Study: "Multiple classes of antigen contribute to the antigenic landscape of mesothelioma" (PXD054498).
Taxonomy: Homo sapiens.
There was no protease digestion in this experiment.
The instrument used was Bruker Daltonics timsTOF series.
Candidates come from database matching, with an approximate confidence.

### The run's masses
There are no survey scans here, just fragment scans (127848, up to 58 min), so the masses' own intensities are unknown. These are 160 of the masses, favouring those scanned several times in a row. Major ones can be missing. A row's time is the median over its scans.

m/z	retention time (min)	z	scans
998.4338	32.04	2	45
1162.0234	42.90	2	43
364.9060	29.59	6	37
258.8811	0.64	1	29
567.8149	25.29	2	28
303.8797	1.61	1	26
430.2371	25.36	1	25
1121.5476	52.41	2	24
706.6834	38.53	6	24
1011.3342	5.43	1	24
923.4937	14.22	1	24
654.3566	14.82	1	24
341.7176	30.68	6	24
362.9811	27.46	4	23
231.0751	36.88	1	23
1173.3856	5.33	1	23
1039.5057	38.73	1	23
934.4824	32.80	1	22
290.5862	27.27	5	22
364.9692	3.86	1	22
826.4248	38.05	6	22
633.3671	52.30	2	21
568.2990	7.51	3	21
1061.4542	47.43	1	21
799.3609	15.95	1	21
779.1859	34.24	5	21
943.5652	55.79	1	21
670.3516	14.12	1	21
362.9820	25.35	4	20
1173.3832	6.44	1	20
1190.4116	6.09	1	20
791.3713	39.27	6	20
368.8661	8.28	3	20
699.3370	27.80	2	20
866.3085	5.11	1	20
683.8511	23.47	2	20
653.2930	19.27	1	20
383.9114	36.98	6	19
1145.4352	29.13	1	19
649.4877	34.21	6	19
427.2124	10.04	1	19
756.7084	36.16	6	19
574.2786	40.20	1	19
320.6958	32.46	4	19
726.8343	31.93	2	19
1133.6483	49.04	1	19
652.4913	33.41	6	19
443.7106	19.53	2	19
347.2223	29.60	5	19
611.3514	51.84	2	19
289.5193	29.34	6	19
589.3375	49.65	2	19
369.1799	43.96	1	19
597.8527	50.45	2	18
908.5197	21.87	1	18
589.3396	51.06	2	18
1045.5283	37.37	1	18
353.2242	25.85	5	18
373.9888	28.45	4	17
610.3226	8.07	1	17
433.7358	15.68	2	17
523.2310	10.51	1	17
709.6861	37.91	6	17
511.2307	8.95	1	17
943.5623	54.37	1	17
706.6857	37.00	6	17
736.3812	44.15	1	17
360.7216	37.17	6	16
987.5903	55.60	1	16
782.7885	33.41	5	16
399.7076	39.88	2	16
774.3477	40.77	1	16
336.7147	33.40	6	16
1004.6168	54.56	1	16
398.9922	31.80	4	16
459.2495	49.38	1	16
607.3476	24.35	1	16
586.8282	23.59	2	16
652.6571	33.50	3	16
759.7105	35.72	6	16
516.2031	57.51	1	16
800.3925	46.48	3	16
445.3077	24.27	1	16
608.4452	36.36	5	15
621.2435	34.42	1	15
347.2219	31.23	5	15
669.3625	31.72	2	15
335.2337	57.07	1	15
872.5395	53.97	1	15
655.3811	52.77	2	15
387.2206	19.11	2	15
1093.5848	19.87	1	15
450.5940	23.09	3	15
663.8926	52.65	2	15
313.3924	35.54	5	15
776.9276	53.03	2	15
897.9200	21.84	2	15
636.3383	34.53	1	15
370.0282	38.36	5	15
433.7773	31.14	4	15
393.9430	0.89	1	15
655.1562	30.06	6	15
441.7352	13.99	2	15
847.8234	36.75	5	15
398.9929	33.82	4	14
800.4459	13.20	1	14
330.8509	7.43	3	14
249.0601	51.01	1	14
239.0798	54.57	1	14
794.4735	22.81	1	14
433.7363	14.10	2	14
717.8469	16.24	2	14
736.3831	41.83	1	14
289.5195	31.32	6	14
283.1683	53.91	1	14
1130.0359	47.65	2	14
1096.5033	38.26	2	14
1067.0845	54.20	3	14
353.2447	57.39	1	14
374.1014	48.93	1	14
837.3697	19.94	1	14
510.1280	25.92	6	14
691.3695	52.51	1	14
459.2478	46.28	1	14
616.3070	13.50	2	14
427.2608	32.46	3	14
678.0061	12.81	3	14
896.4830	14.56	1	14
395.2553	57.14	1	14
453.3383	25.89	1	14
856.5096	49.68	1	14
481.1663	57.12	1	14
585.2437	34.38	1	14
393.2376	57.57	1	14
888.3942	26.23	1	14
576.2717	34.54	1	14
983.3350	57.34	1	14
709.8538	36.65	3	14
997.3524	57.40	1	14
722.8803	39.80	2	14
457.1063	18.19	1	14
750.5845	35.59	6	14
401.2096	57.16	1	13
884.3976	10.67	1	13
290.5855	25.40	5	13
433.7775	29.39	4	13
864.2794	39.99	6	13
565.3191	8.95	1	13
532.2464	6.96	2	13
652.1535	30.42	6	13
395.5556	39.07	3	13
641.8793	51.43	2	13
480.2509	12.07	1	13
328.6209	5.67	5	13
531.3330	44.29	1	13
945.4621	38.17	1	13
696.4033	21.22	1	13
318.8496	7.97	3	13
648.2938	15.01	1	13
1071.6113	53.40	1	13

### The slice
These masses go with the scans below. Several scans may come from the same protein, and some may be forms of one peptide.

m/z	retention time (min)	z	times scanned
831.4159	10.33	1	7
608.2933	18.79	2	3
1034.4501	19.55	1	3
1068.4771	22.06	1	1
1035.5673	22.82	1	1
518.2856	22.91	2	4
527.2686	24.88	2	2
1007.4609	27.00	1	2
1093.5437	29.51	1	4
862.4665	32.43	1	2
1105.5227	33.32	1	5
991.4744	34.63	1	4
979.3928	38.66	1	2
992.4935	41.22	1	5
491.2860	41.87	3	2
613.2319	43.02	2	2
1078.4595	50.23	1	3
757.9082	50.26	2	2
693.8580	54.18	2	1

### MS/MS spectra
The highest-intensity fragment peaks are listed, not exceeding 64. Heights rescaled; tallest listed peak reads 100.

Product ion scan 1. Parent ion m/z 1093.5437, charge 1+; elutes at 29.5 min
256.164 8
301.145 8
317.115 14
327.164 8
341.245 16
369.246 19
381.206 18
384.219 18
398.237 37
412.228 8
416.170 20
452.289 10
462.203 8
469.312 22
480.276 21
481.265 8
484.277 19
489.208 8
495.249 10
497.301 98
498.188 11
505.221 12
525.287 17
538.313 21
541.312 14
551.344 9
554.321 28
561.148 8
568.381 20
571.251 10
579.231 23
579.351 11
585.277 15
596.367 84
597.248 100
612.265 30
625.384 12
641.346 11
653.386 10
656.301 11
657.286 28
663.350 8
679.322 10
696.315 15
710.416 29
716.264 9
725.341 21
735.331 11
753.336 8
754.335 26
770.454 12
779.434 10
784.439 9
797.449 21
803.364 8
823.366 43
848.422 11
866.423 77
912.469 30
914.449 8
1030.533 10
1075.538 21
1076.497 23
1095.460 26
Peaks accounted for:
m/z 498.188: y5
m/z 597.248: y6 +V
m/z 696.315: y7 +V
m/z 753.336: y8 +G
m/z 866.423: y9 +I
m/z 398.237: b4
m/z 497.301: b5 +V
m/z 596.367: b6 +V
m/z 653.386: b7 +G
m/z 710.416: b8 +G
m/z 797.449: b9 +S
m/z 912.469: b10 +D
m/z 579.231: y6-H2O
m/z 735.331: y8-H2O
m/z 848.422: y9-H2O
m/z 480.276: b5-NH3
m/z 579.351: b6-NH3
m/z 779.434: b9-H2O
m/z 469.312: a5
m/z 568.381: a6
m/z 1075.538: precursor-H2O
m/z 1076.497: precursor-NH3
m/z 256.164: int. GVV
m/z 301.145: int. VGGS
m/z 369.246: int. IGVV
Proposed peptide: VQIGVVGGSDY
Certainty: 99%
Competing matches: nothing close

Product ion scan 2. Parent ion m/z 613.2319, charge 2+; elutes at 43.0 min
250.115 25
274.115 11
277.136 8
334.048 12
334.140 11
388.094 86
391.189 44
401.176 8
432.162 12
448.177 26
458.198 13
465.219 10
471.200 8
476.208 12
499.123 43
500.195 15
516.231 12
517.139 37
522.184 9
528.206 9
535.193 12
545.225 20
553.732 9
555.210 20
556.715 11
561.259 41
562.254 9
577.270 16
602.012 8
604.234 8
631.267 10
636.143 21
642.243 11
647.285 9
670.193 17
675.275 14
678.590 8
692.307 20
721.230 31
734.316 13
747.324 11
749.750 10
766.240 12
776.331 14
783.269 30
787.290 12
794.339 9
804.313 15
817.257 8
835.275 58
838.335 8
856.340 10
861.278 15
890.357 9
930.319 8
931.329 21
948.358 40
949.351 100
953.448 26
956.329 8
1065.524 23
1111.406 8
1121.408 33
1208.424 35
Peaks accounted for: none
Proposed peptide: not identified

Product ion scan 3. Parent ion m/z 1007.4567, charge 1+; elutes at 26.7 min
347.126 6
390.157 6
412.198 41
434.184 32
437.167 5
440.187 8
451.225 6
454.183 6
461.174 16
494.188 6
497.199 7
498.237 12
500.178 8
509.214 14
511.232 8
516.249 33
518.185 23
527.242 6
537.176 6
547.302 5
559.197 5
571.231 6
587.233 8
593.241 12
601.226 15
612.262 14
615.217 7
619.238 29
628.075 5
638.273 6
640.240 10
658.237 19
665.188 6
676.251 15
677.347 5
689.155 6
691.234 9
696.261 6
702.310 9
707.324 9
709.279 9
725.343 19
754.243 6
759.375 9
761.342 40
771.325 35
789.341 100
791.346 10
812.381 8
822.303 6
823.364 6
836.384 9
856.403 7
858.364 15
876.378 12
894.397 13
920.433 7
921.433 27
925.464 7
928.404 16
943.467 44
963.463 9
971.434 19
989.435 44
Peaks accounted for:
m/z 547.302: y6
m/z 823.364: y8 +M[Oxidation]E
m/z 920.433: y9 +P
m/z 461.174: b4
m/z 518.185: b5 +G
m/z 619.238: b6 +T
m/z 676.251: b7 +G
m/z 789.341: b8 +I
m/z 876.378: b9 +S
m/z 759.375: y8-CH4SO
m/z 454.183: b5-CH4SO
m/z 500.178: b5-H2O
m/z 601.226: b6-H2O
m/z 612.262: b7-CH4SO
m/z 658.237: b7-H2O
m/z 725.343: b8-CH4SO
m/z 771.325: b8-H2O
m/z 812.381: b9-CH4SO
m/z 858.364: b9-H2O
m/z 761.342: a8
m/z 943.467: precursor-CH4SO
m/z 989.435: precursor-H2O
Proposed peptide: SPM[Oxidation]EGTGISL
Certainty: 99%
Competing matches: nothing close

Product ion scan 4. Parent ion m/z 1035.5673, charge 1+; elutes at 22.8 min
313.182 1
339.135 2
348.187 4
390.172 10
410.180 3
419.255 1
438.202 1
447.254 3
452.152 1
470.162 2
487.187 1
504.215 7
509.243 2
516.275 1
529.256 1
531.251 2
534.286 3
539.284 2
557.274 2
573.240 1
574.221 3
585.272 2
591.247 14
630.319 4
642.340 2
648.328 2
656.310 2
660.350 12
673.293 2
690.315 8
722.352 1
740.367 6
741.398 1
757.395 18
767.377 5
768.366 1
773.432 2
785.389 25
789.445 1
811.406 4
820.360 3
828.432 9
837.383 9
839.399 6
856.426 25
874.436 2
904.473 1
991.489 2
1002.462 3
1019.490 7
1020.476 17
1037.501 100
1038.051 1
Peaks accounted for:
m/z 660.350: y6
m/z 773.432: y7 +I
m/z 789.445: b7
m/z 904.473: b8 +D
m/z 642.340: y6-H2O
Proposed peptide: VYIPSKTDL
Certainty: 90%
Competing matches: nothing close

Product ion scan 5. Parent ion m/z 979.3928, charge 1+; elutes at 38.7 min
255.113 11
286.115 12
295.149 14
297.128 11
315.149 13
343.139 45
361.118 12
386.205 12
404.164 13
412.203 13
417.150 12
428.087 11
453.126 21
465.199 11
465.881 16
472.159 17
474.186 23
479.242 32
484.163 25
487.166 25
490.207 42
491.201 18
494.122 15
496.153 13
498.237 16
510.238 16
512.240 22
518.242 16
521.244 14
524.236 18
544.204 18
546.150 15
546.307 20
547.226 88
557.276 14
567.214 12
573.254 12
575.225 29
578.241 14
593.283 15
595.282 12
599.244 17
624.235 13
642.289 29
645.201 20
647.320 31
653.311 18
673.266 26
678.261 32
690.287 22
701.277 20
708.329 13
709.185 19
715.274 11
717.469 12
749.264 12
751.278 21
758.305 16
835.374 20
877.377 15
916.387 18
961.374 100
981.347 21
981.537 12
Peaks accounted for:
m/z 547.226: y5
m/z 678.261: y6 +M
m/z 490.207: b5
m/z 961.374: precursor-H2O
Proposed peptide: AETMGPMGW
Certainty: 90%
Competing matches: nothing close

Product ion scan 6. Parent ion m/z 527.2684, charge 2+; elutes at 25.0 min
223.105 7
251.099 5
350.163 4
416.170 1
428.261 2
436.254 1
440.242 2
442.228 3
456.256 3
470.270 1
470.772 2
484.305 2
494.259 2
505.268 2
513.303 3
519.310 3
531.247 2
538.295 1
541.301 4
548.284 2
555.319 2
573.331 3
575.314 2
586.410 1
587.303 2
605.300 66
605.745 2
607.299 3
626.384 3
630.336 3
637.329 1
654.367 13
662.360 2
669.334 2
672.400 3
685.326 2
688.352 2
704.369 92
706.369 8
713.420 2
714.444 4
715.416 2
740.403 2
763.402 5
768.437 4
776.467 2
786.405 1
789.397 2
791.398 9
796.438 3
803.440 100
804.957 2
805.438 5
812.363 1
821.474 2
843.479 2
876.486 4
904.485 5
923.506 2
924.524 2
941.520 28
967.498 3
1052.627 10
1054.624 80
Peaks accounted for:
m/z 607.299: y5
m/z 350.163: b3 +YVS
m/z 575.314: b5 +PK
m/z 704.369: b6 +E
m/z 791.398: b7 +S
m/z 763.402: a7
m/z 442.228: int. SPKE
Proposed peptide: YVSPKESPF
Certainty: 60%
Competing matches: FVTVKNNTM (prob. 10%); YSVPKESPF (prob. 10%)

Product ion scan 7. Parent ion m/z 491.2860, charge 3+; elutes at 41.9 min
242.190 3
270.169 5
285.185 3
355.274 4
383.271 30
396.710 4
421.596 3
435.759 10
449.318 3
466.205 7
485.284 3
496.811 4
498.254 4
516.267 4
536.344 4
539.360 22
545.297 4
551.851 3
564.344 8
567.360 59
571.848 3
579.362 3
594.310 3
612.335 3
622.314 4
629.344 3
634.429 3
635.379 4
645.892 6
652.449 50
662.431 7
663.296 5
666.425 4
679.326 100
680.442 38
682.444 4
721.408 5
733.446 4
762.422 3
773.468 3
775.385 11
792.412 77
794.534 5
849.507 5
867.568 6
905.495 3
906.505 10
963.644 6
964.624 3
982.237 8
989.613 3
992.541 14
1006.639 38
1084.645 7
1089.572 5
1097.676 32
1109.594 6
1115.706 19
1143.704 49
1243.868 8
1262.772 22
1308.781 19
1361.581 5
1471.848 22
Peaks accounted for:
m/z 466.205: y3 +HFY
m/z 622.314: y4 +R
m/z 679.326: y5 +G
m/z 792.412: y6 +I
m/z 396.710: y6 2+
m/z 905.495: y7 +L
m/z 992.541: y8 +S
m/z 1089.572: y9 +P
m/z 545.297: y9 2+
m/z 383.271: b3 +RLL
m/z 567.360: b5 +PS
m/z 680.442: b6 +L
m/z 1006.639: b9 +IGR
m/z 1143.704: b10 +H
m/z 645.892: b11 2+ +F
m/z 775.385: y6-NH3
m/z 662.431: b6-H2O
m/z 989.613: b9-NH3
m/z 355.274: a3
m/z 539.360: a5
m/z 652.449: a6
m/z 1115.706: a10
m/z 485.284: precursor-H2O 3+
m/z 1471.848: precursor
m/z 498.254: int. GRHF
Proposed peptide: RLLPSLIGRHFY
Certainty: 99%
Competing matches: nothing close

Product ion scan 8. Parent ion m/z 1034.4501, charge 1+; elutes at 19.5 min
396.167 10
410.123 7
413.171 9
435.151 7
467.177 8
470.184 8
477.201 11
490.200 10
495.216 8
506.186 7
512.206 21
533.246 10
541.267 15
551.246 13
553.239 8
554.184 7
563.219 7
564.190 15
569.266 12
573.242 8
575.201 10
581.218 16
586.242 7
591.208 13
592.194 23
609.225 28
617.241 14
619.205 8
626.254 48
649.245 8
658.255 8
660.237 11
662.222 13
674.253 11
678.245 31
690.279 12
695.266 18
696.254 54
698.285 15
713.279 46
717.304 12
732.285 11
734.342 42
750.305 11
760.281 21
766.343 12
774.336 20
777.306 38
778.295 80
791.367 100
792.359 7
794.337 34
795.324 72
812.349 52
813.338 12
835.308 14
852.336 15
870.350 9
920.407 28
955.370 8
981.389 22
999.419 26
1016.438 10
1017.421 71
Peaks accounted for:
m/z 734.342: y7
m/z 791.367: y8 +G
m/z 920.407: y9 +E
m/z 512.206: b5
m/z 626.254: b6 +N
m/z 713.279: b7 +S
m/z 812.349: b8 +V
m/z 774.336: y8-NH3
m/z 609.225: b6-NH3
m/z 695.266: b7-H2O
m/z 696.254: b7-NH3
m/z 794.337: b8-H2O
m/z 795.324: b8-NH3
m/z 852.336: b9-NH3
m/z 1016.438: precursor-H2O
m/z 1017.421: precursor-NH3
m/z 413.171: int. PNNS
m/z 569.266: int. PNNSVG
m/z 792.359: y8 isotope
Proposed peptide: NEGPNNSVGF
Certainty: 99%
Competing matches: nothing close

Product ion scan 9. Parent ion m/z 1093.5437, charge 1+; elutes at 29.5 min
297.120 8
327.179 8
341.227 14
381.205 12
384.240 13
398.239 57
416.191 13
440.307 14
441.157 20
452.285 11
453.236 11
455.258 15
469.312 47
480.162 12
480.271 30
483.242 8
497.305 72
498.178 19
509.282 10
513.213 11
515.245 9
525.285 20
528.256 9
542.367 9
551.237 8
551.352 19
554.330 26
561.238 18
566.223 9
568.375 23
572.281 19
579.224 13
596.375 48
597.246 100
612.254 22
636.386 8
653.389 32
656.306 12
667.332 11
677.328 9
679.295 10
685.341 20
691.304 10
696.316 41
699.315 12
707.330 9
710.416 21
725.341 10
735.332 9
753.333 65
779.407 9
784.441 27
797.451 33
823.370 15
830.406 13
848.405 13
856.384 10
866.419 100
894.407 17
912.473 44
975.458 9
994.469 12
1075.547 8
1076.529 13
The same precursor as scan 1 and at about the same time. Recurring here: that scan's b8, b9, b10, y5, y6, y7, y8 and y9.
Peaks accounted for:
m/z 441.157: y4
m/z 498.178: y5 +G
m/z 597.246: y6 +V
m/z 696.316: y7 +V
m/z 753.333: y8 +G
m/z 866.419: y9 +I
m/z 994.469: y10 +Q
m/z 398.239: b4
m/z 497.305: b5 +V
m/z 596.375: b6 +V
m/z 653.389: b7 +G
m/z 710.416: b8 +G
m/z 797.451: b9 +S
m/z 912.473: b10 +D
m/z 480.162: y5-H2O
m/z 579.224: y6-H2O
m/z 735.332: y8-H2O
m/z 848.405: y9-H2O
m/z 480.271: b5-NH3
m/z 469.312: a5
m/z 568.375: a6
m/z 1075.547: precursor-H2O
m/z 1076.529: precursor-NH3
Proposed peptide: VQIGVVGGSDY
Certainty: 99%
Competing matches: nothing close

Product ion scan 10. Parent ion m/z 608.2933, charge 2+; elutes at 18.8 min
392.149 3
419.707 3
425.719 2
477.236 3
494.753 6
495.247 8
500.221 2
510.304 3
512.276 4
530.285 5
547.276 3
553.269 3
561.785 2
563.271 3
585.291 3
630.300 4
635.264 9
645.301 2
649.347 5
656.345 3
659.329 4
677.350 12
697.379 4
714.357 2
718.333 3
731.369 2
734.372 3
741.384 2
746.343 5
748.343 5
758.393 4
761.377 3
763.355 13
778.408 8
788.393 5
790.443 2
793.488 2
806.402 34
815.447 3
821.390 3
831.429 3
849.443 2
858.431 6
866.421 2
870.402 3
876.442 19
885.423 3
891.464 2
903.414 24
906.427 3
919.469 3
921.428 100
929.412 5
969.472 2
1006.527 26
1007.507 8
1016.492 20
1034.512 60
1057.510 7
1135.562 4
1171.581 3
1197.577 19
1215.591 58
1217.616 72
Peaks accounted for:
m/z 929.412: y7
m/z 1057.510: y8 +K
m/z 530.285: b5
m/z 677.350: b6 +F
m/z 806.402: b7 +E
m/z 921.428: b8 +D
m/z 1034.512: b9 +L
m/z 512.276: b5-H2O
m/z 659.329: b6-H2O
m/z 788.393: b7-H2O
m/z 903.414: b8-H2O
m/z 1016.492: b9-H2O
m/z 778.408: a7
m/z 1215.591: precursor
Proposed peptide: GTKKDFEDLY
Certainty: 99%
Competing matches: nothing close

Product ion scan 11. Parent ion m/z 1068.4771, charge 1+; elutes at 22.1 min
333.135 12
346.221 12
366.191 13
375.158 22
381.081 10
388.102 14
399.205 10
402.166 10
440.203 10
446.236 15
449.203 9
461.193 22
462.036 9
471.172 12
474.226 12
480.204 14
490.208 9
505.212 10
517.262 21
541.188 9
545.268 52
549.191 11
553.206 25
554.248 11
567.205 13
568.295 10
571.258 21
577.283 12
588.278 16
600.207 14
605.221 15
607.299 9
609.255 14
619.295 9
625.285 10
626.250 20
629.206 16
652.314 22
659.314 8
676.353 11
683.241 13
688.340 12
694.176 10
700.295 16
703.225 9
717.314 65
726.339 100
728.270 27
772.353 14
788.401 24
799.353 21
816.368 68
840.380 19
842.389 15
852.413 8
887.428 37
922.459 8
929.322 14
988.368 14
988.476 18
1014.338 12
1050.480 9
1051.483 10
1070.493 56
Peaks accounted for:
m/z 726.339: y7
m/z 840.380: y8 +N
m/z 440.203: b4
m/z 554.248: b6 +GG
m/z 717.314: b7 +Y
m/z 816.368: b8 +V
m/z 887.428: b9 +A
m/z 480.204: b5-NH3
m/z 700.295: b7-NH3
m/z 799.353: b8-NH3
m/z 1050.480: precursor-H2O
m/z 1051.483: precursor-NH3
m/z 375.158: int. PGGY
m/z 474.226: int. PGGYV
m/z 545.268: int. PGGYVA
Proposed peptide: VENPGGYVAY
Certainty: 90%
Competing matches: nothing close

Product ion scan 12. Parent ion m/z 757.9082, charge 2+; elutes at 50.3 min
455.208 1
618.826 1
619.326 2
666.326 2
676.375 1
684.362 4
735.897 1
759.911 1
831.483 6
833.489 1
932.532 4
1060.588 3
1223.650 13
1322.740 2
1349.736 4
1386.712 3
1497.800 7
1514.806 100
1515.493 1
Peaks accounted for:
m/z 831.483: y6
m/z 932.532: y7 +T
m/z 1060.588: y8 +Q
m/z 1223.650: y9 +Y
m/z 1386.712: y10 +Y
m/z 618.826: b9 2+
m/z 1349.736: b10 +L
m/z 666.326: b5-H2O
m/z 1514.806: precursor
Proposed peptide: KYYQTPRLWLF
Certainty: 99%
Competing matches: nothing close

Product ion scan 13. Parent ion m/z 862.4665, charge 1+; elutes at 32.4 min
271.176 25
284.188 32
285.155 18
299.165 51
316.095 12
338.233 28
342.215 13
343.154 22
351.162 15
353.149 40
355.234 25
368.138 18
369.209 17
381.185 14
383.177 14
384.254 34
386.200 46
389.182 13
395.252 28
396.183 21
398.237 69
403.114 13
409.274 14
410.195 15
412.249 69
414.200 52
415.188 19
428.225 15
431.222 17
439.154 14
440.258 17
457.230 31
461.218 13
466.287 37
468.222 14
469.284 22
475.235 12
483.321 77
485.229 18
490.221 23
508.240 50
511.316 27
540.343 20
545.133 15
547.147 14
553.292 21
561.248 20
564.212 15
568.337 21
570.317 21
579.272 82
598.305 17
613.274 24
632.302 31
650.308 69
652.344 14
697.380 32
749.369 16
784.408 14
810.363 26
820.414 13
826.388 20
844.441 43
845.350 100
Peaks accounted for:
m/z 508.240: y5
m/z 579.272: y6 +A
m/z 650.308: y7 +A
m/z 749.369: y8 +V
m/z 284.188: b3 +IVA
m/z 355.234: b4 +A
m/z 412.249: b5 +G
m/z 511.316: b6 +V
m/z 568.337: b7 +G
m/z 697.380: b8 +E
m/z 490.221: y5-H2O
m/z 561.248: y6-H2O
m/z 632.302: y7-H2O
m/z 384.254: a5
m/z 483.321: a6
m/z 540.343: a7
m/z 844.441: precursor-H2O
m/z 285.155: int. AGVG
m/z 299.165: int. VAAG
m/z 343.154: int. GVGE
Proposed peptide: IVAAGVGEF
Certainty: 99%
Competing matches: nothing close

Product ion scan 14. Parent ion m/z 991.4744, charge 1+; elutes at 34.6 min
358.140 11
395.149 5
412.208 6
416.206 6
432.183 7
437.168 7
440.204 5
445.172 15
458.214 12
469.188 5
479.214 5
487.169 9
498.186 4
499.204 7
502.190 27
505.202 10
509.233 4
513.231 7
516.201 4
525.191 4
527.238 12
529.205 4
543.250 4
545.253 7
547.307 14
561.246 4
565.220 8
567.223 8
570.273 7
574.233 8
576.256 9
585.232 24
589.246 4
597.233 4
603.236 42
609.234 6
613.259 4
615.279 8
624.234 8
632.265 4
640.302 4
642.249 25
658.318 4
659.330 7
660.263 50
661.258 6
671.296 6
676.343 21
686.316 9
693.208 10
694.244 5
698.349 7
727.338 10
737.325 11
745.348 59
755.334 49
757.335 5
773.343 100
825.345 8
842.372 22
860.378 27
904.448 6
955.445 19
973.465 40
Against scan 3, this peptide measures about 15.98 Da lighter. Shared peaks include scan 3's y6. Moved by the same mass: that scan's b5 to 502.190, b7 to 660.263, b8 to 773.343, b9 to 860.378, y9 to 904.448.
Peaks accounted for:
m/z 547.307: y6
m/z 676.343: y7 +E
m/z 904.448: y9 +PM
m/z 445.172: b4
m/z 502.190: b5 +G
m/z 603.236: b6 +T
m/z 660.263: b7 +G
m/z 773.343: b8 +I
m/z 860.378: b9 +S
m/z 585.232: b6-H2O
m/z 642.249: b7-H2O
m/z 755.334: b8-H2O
m/z 842.372: b9-H2O
m/z 632.265: a7
m/z 745.348: a8
m/z 973.465: precursor-H2O
m/z 358.140: int. PME
m/z 516.201: int. PMEGT
m/z 661.258: b7 isotope
Proposed peptide: SPMEGTGISL
Certainty: 99%
Competing matches: nothing close

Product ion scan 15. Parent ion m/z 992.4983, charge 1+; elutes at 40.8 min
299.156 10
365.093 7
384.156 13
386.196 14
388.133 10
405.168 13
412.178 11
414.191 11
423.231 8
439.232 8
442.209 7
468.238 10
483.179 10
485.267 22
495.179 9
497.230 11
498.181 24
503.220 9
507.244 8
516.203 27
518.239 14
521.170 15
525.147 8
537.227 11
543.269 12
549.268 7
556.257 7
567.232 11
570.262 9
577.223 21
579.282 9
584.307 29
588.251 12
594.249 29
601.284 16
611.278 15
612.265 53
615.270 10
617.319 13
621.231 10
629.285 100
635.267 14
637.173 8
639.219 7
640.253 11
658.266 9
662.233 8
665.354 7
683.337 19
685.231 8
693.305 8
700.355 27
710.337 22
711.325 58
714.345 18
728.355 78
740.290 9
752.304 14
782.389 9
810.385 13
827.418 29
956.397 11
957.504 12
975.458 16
Peaks accounted for:
m/z 516.203: b5
m/z 629.285: b6 +L
m/z 728.355: b7 +V
m/z 827.418: b8 +V
m/z 498.181: b5-H2O
m/z 611.278: b6-H2O
m/z 612.265: b6-NH3
m/z 710.337: b7-H2O
m/z 711.325: b7-NH3
m/z 810.385: b8-NH3
m/z 601.284: a6
m/z 700.355: a7
m/z 975.458: precursor-NH3
m/z 386.196: int. SGQL
Proposed peptide: NESGQLVVF
Certainty: 99%
Competing matches: nothing close

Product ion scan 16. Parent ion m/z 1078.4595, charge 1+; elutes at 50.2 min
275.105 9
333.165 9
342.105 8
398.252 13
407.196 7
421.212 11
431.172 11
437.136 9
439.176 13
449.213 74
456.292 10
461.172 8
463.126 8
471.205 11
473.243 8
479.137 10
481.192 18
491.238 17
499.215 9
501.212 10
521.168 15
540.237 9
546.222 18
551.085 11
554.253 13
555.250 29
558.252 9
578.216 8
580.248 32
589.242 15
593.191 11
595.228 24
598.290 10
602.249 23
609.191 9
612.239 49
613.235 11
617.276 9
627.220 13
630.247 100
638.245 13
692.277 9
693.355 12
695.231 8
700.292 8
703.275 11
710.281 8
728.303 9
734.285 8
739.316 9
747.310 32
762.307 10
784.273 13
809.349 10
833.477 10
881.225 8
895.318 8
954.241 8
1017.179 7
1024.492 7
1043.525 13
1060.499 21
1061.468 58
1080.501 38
Peaks accounted for:
m/z 449.213: y3 +PWF
m/z 580.248: y4 +M
m/z 499.215: b5
m/z 630.247: b6 +M
m/z 481.192: b5-H2O
m/z 612.239: b6-H2O
m/z 613.235: b6-NH3
m/z 710.281: b7-NH3
m/z 1061.468: precursor-NH3
m/z 501.212: int. PSANM
Proposed peptide: EPSANMPWF
Certainty: 90%
Competing matches: nothing close

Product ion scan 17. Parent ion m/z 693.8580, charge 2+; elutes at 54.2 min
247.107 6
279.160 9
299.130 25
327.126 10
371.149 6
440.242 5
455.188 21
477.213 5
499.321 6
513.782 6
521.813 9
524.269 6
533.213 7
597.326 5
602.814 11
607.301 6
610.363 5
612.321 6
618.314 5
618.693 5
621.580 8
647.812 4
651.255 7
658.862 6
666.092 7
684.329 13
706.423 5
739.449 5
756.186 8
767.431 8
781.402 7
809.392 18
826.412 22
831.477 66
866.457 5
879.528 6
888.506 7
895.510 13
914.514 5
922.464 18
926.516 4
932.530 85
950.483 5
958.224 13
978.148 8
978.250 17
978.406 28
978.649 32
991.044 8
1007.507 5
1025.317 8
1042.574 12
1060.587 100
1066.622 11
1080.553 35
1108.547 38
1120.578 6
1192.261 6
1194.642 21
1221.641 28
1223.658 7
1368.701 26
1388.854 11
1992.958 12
Compared with scan 12, the neutral mass is about 128.10 Da lighter. Shared peaks include scan 12's y6, y7, y8 and y9. Shifted by that mass: scan 12's b10 to 1221.641 (b9 here).
Peaks accounted for:
m/z 279.160: y2 +LF
m/z 831.477: y6
m/z 932.530: y7 +T
m/z 1060.587: y8 +Q
m/z 1223.658: y9 +Y
m/z 612.321: y9 2+
m/z 327.126: b2 +YY
m/z 455.188: b3 +Q
m/z 809.392: b6 +TPR
m/z 922.464: b7 +L
m/z 1108.547: b8 +W
m/z 1221.641: b9 +L
m/z 914.514: y7-H2O
m/z 1042.574: y8-H2O
m/z 602.814: b9-NH3 2+
m/z 299.130: a2
m/z 781.402: a6
m/z 1080.553: a8
Proposed peptide: YYQTPRLWLF
Certainty: 99%
Competing matches: nothing close

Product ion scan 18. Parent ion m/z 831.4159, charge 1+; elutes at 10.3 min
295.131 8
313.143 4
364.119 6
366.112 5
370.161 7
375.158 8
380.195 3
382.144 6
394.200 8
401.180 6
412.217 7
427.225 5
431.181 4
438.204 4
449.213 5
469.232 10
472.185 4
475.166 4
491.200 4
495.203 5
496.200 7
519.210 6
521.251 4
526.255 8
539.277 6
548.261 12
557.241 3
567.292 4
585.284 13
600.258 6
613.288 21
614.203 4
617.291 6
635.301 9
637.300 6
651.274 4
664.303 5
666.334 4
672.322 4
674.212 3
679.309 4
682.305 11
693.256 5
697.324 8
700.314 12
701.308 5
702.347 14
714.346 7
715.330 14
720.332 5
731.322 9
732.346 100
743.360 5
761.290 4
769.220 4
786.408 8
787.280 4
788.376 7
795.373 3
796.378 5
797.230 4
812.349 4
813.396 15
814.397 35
Peaks accounted for:
m/z 548.261: y6
m/z 635.301: y7 +S
m/z 732.346: y8 +P
m/z 412.217: b4
m/z 469.232: b5 +G
m/z 526.255: b6 +G
m/z 613.288: b7 +S
m/z 700.314: b8 +S
m/z 617.291: y7-H2O
m/z 714.346: y8-H2O
m/z 715.330: y8-NH3
m/z 394.200: b4-H2O
m/z 682.305: b8-H2O
m/z 585.284: a7
m/z 672.322: a8
m/z 813.396: precursor-H2O
m/z 814.397: precursor-NH3
m/z 313.143: int. PSQ
m/z 701.308: b8 isotope
Proposed peptide: VPSQGGSSL
Certainty: 99%
Competing matches: nothing close

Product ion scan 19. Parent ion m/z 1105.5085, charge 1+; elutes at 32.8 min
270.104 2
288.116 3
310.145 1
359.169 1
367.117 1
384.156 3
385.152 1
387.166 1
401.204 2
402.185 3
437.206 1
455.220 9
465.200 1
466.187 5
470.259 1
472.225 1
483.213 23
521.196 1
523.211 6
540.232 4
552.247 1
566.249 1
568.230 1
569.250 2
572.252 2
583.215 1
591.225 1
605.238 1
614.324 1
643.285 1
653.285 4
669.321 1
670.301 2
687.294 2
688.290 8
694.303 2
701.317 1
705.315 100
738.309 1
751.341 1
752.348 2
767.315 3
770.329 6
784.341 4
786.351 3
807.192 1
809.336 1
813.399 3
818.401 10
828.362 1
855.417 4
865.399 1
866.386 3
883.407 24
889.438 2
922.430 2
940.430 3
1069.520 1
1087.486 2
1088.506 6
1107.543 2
Peaks accounted for:
m/z 705.315: y7
m/z 818.401: y8 +L
m/z 889.438: y9 +A
m/z 288.116: b3 +SEA
m/z 401.204: b4 +L
m/z 670.301: b7 +PGD
m/z 784.341: b8 +N
m/z 883.407: b9 +V
m/z 940.430: b10 +G
m/z 687.294: y7-H2O
m/z 688.290: y7-NH3
m/z 767.315: b8-NH3
m/z 865.399: b9-H2O
m/z 866.386: b9-NH3
m/z 922.430: b10-H2O
m/z 855.417: a9
m/z 1087.486: precursor-H2O
m/z 270.104: int. PGD
m/z 483.213: int. PGDNV
m/z 540.232: int. PGDNVG
Proposed peptide: SEALPGDNVGF
Certainty: 99%
Competing matches: nothing close

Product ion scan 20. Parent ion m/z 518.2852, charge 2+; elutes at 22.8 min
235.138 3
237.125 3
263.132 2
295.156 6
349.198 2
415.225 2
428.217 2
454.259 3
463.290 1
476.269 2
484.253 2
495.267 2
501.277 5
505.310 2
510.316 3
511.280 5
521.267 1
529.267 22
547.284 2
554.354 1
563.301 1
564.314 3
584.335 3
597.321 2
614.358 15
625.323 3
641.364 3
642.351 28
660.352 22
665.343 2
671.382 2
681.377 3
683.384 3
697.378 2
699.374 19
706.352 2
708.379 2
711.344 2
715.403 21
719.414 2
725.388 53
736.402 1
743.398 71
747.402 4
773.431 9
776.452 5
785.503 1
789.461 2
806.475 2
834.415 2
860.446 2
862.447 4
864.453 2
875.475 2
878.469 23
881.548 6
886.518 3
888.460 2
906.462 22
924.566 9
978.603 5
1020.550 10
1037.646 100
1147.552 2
Same neutral mass as scan 4, in a different charge state and at about the same time. The peaks in common include that scan's b7, y6 and y7.
Peaks accounted for:
m/z 476.269: y4
m/z 563.301: y5 +S
m/z 660.352: y6 +P
m/z 773.431: y7 +I
m/z 263.132: b2 +VY
m/z 789.461: b7
m/z 642.351: y6-H2O
m/z 671.382: b6-NH3
m/z 235.138: a2
Proposed peptide: VYIPSKTDL
Certainty: 90%
Competing matches: nothing close

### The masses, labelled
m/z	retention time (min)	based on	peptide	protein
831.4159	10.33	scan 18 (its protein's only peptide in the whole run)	VPSQGGSSL	CSRNP2 (rests on one peptide)
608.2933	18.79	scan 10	GTKKDFEDLY	TFRC
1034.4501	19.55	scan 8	NEGPNNSVGF	NCOA1
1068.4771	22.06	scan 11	VENPGGYVAY	TFRC
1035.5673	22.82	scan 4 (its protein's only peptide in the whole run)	VYIPSKTDL	NHP2 (rests on one peptide)
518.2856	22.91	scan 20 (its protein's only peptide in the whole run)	VYIPSKTDL	NHP2 (rests on one peptide)
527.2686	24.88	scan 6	YVSPKESPF (uncertain)	TFRC, if the peptide is right
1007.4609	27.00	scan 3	SPM[Oxidation]EGTGISL	NCOA1
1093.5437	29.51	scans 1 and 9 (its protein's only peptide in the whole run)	VQIGVVGGSDY	PMM1 (rests on one peptide)
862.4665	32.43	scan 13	IVAAGVGEF	EEF1A1 (or a close relative)
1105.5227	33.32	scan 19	SEALPGDNVGF	EEF1A1 (or a close relative)
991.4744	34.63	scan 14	SPMEGTGISL	NCOA1
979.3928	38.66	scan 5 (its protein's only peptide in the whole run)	AETMGPMGW	POLR1D (rests on one peptide)
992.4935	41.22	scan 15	NESGQLVVF	TRAM2
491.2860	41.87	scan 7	RLLPSLIGRHFY	RSL1D1
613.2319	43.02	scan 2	unassigned	-
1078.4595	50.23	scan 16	EPSANMPWF	EEF1A1 (or a close relative)
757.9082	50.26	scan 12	KYYQTPRLWLF	ATG3
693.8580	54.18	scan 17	YYQTPRLWLF	ATG3

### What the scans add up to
- Scans 3, 8 and 14: 2 peptides of Nuclear receptor coactivator 1 (NCOA1, Q15788). These scans cover residues 474-483 and 545-554 of its 1441 residues.
- Scans 10 and 11: 2 peptides of Transferrin receptor protein 1 (TFRC, P02786). These scans cover residues 213-222 and 238-247 of its 760 residues. Scan 6 may belong here too.
- Scans 12 and 17: 2 peptides of Ubiquitin-like-conjugating enzyme ATG3 (ATG3, Q9NT62). These scans cover residues 208-218 of its 314 residues.
- Scans 13, 16 and 19: 3 peptides of Elongation factor 1-alpha 1 (EEF1A1, P68104). These scans cover residues 115-123, 203-211 and 300-310 of its 462 residues. Each could also come from a close relative.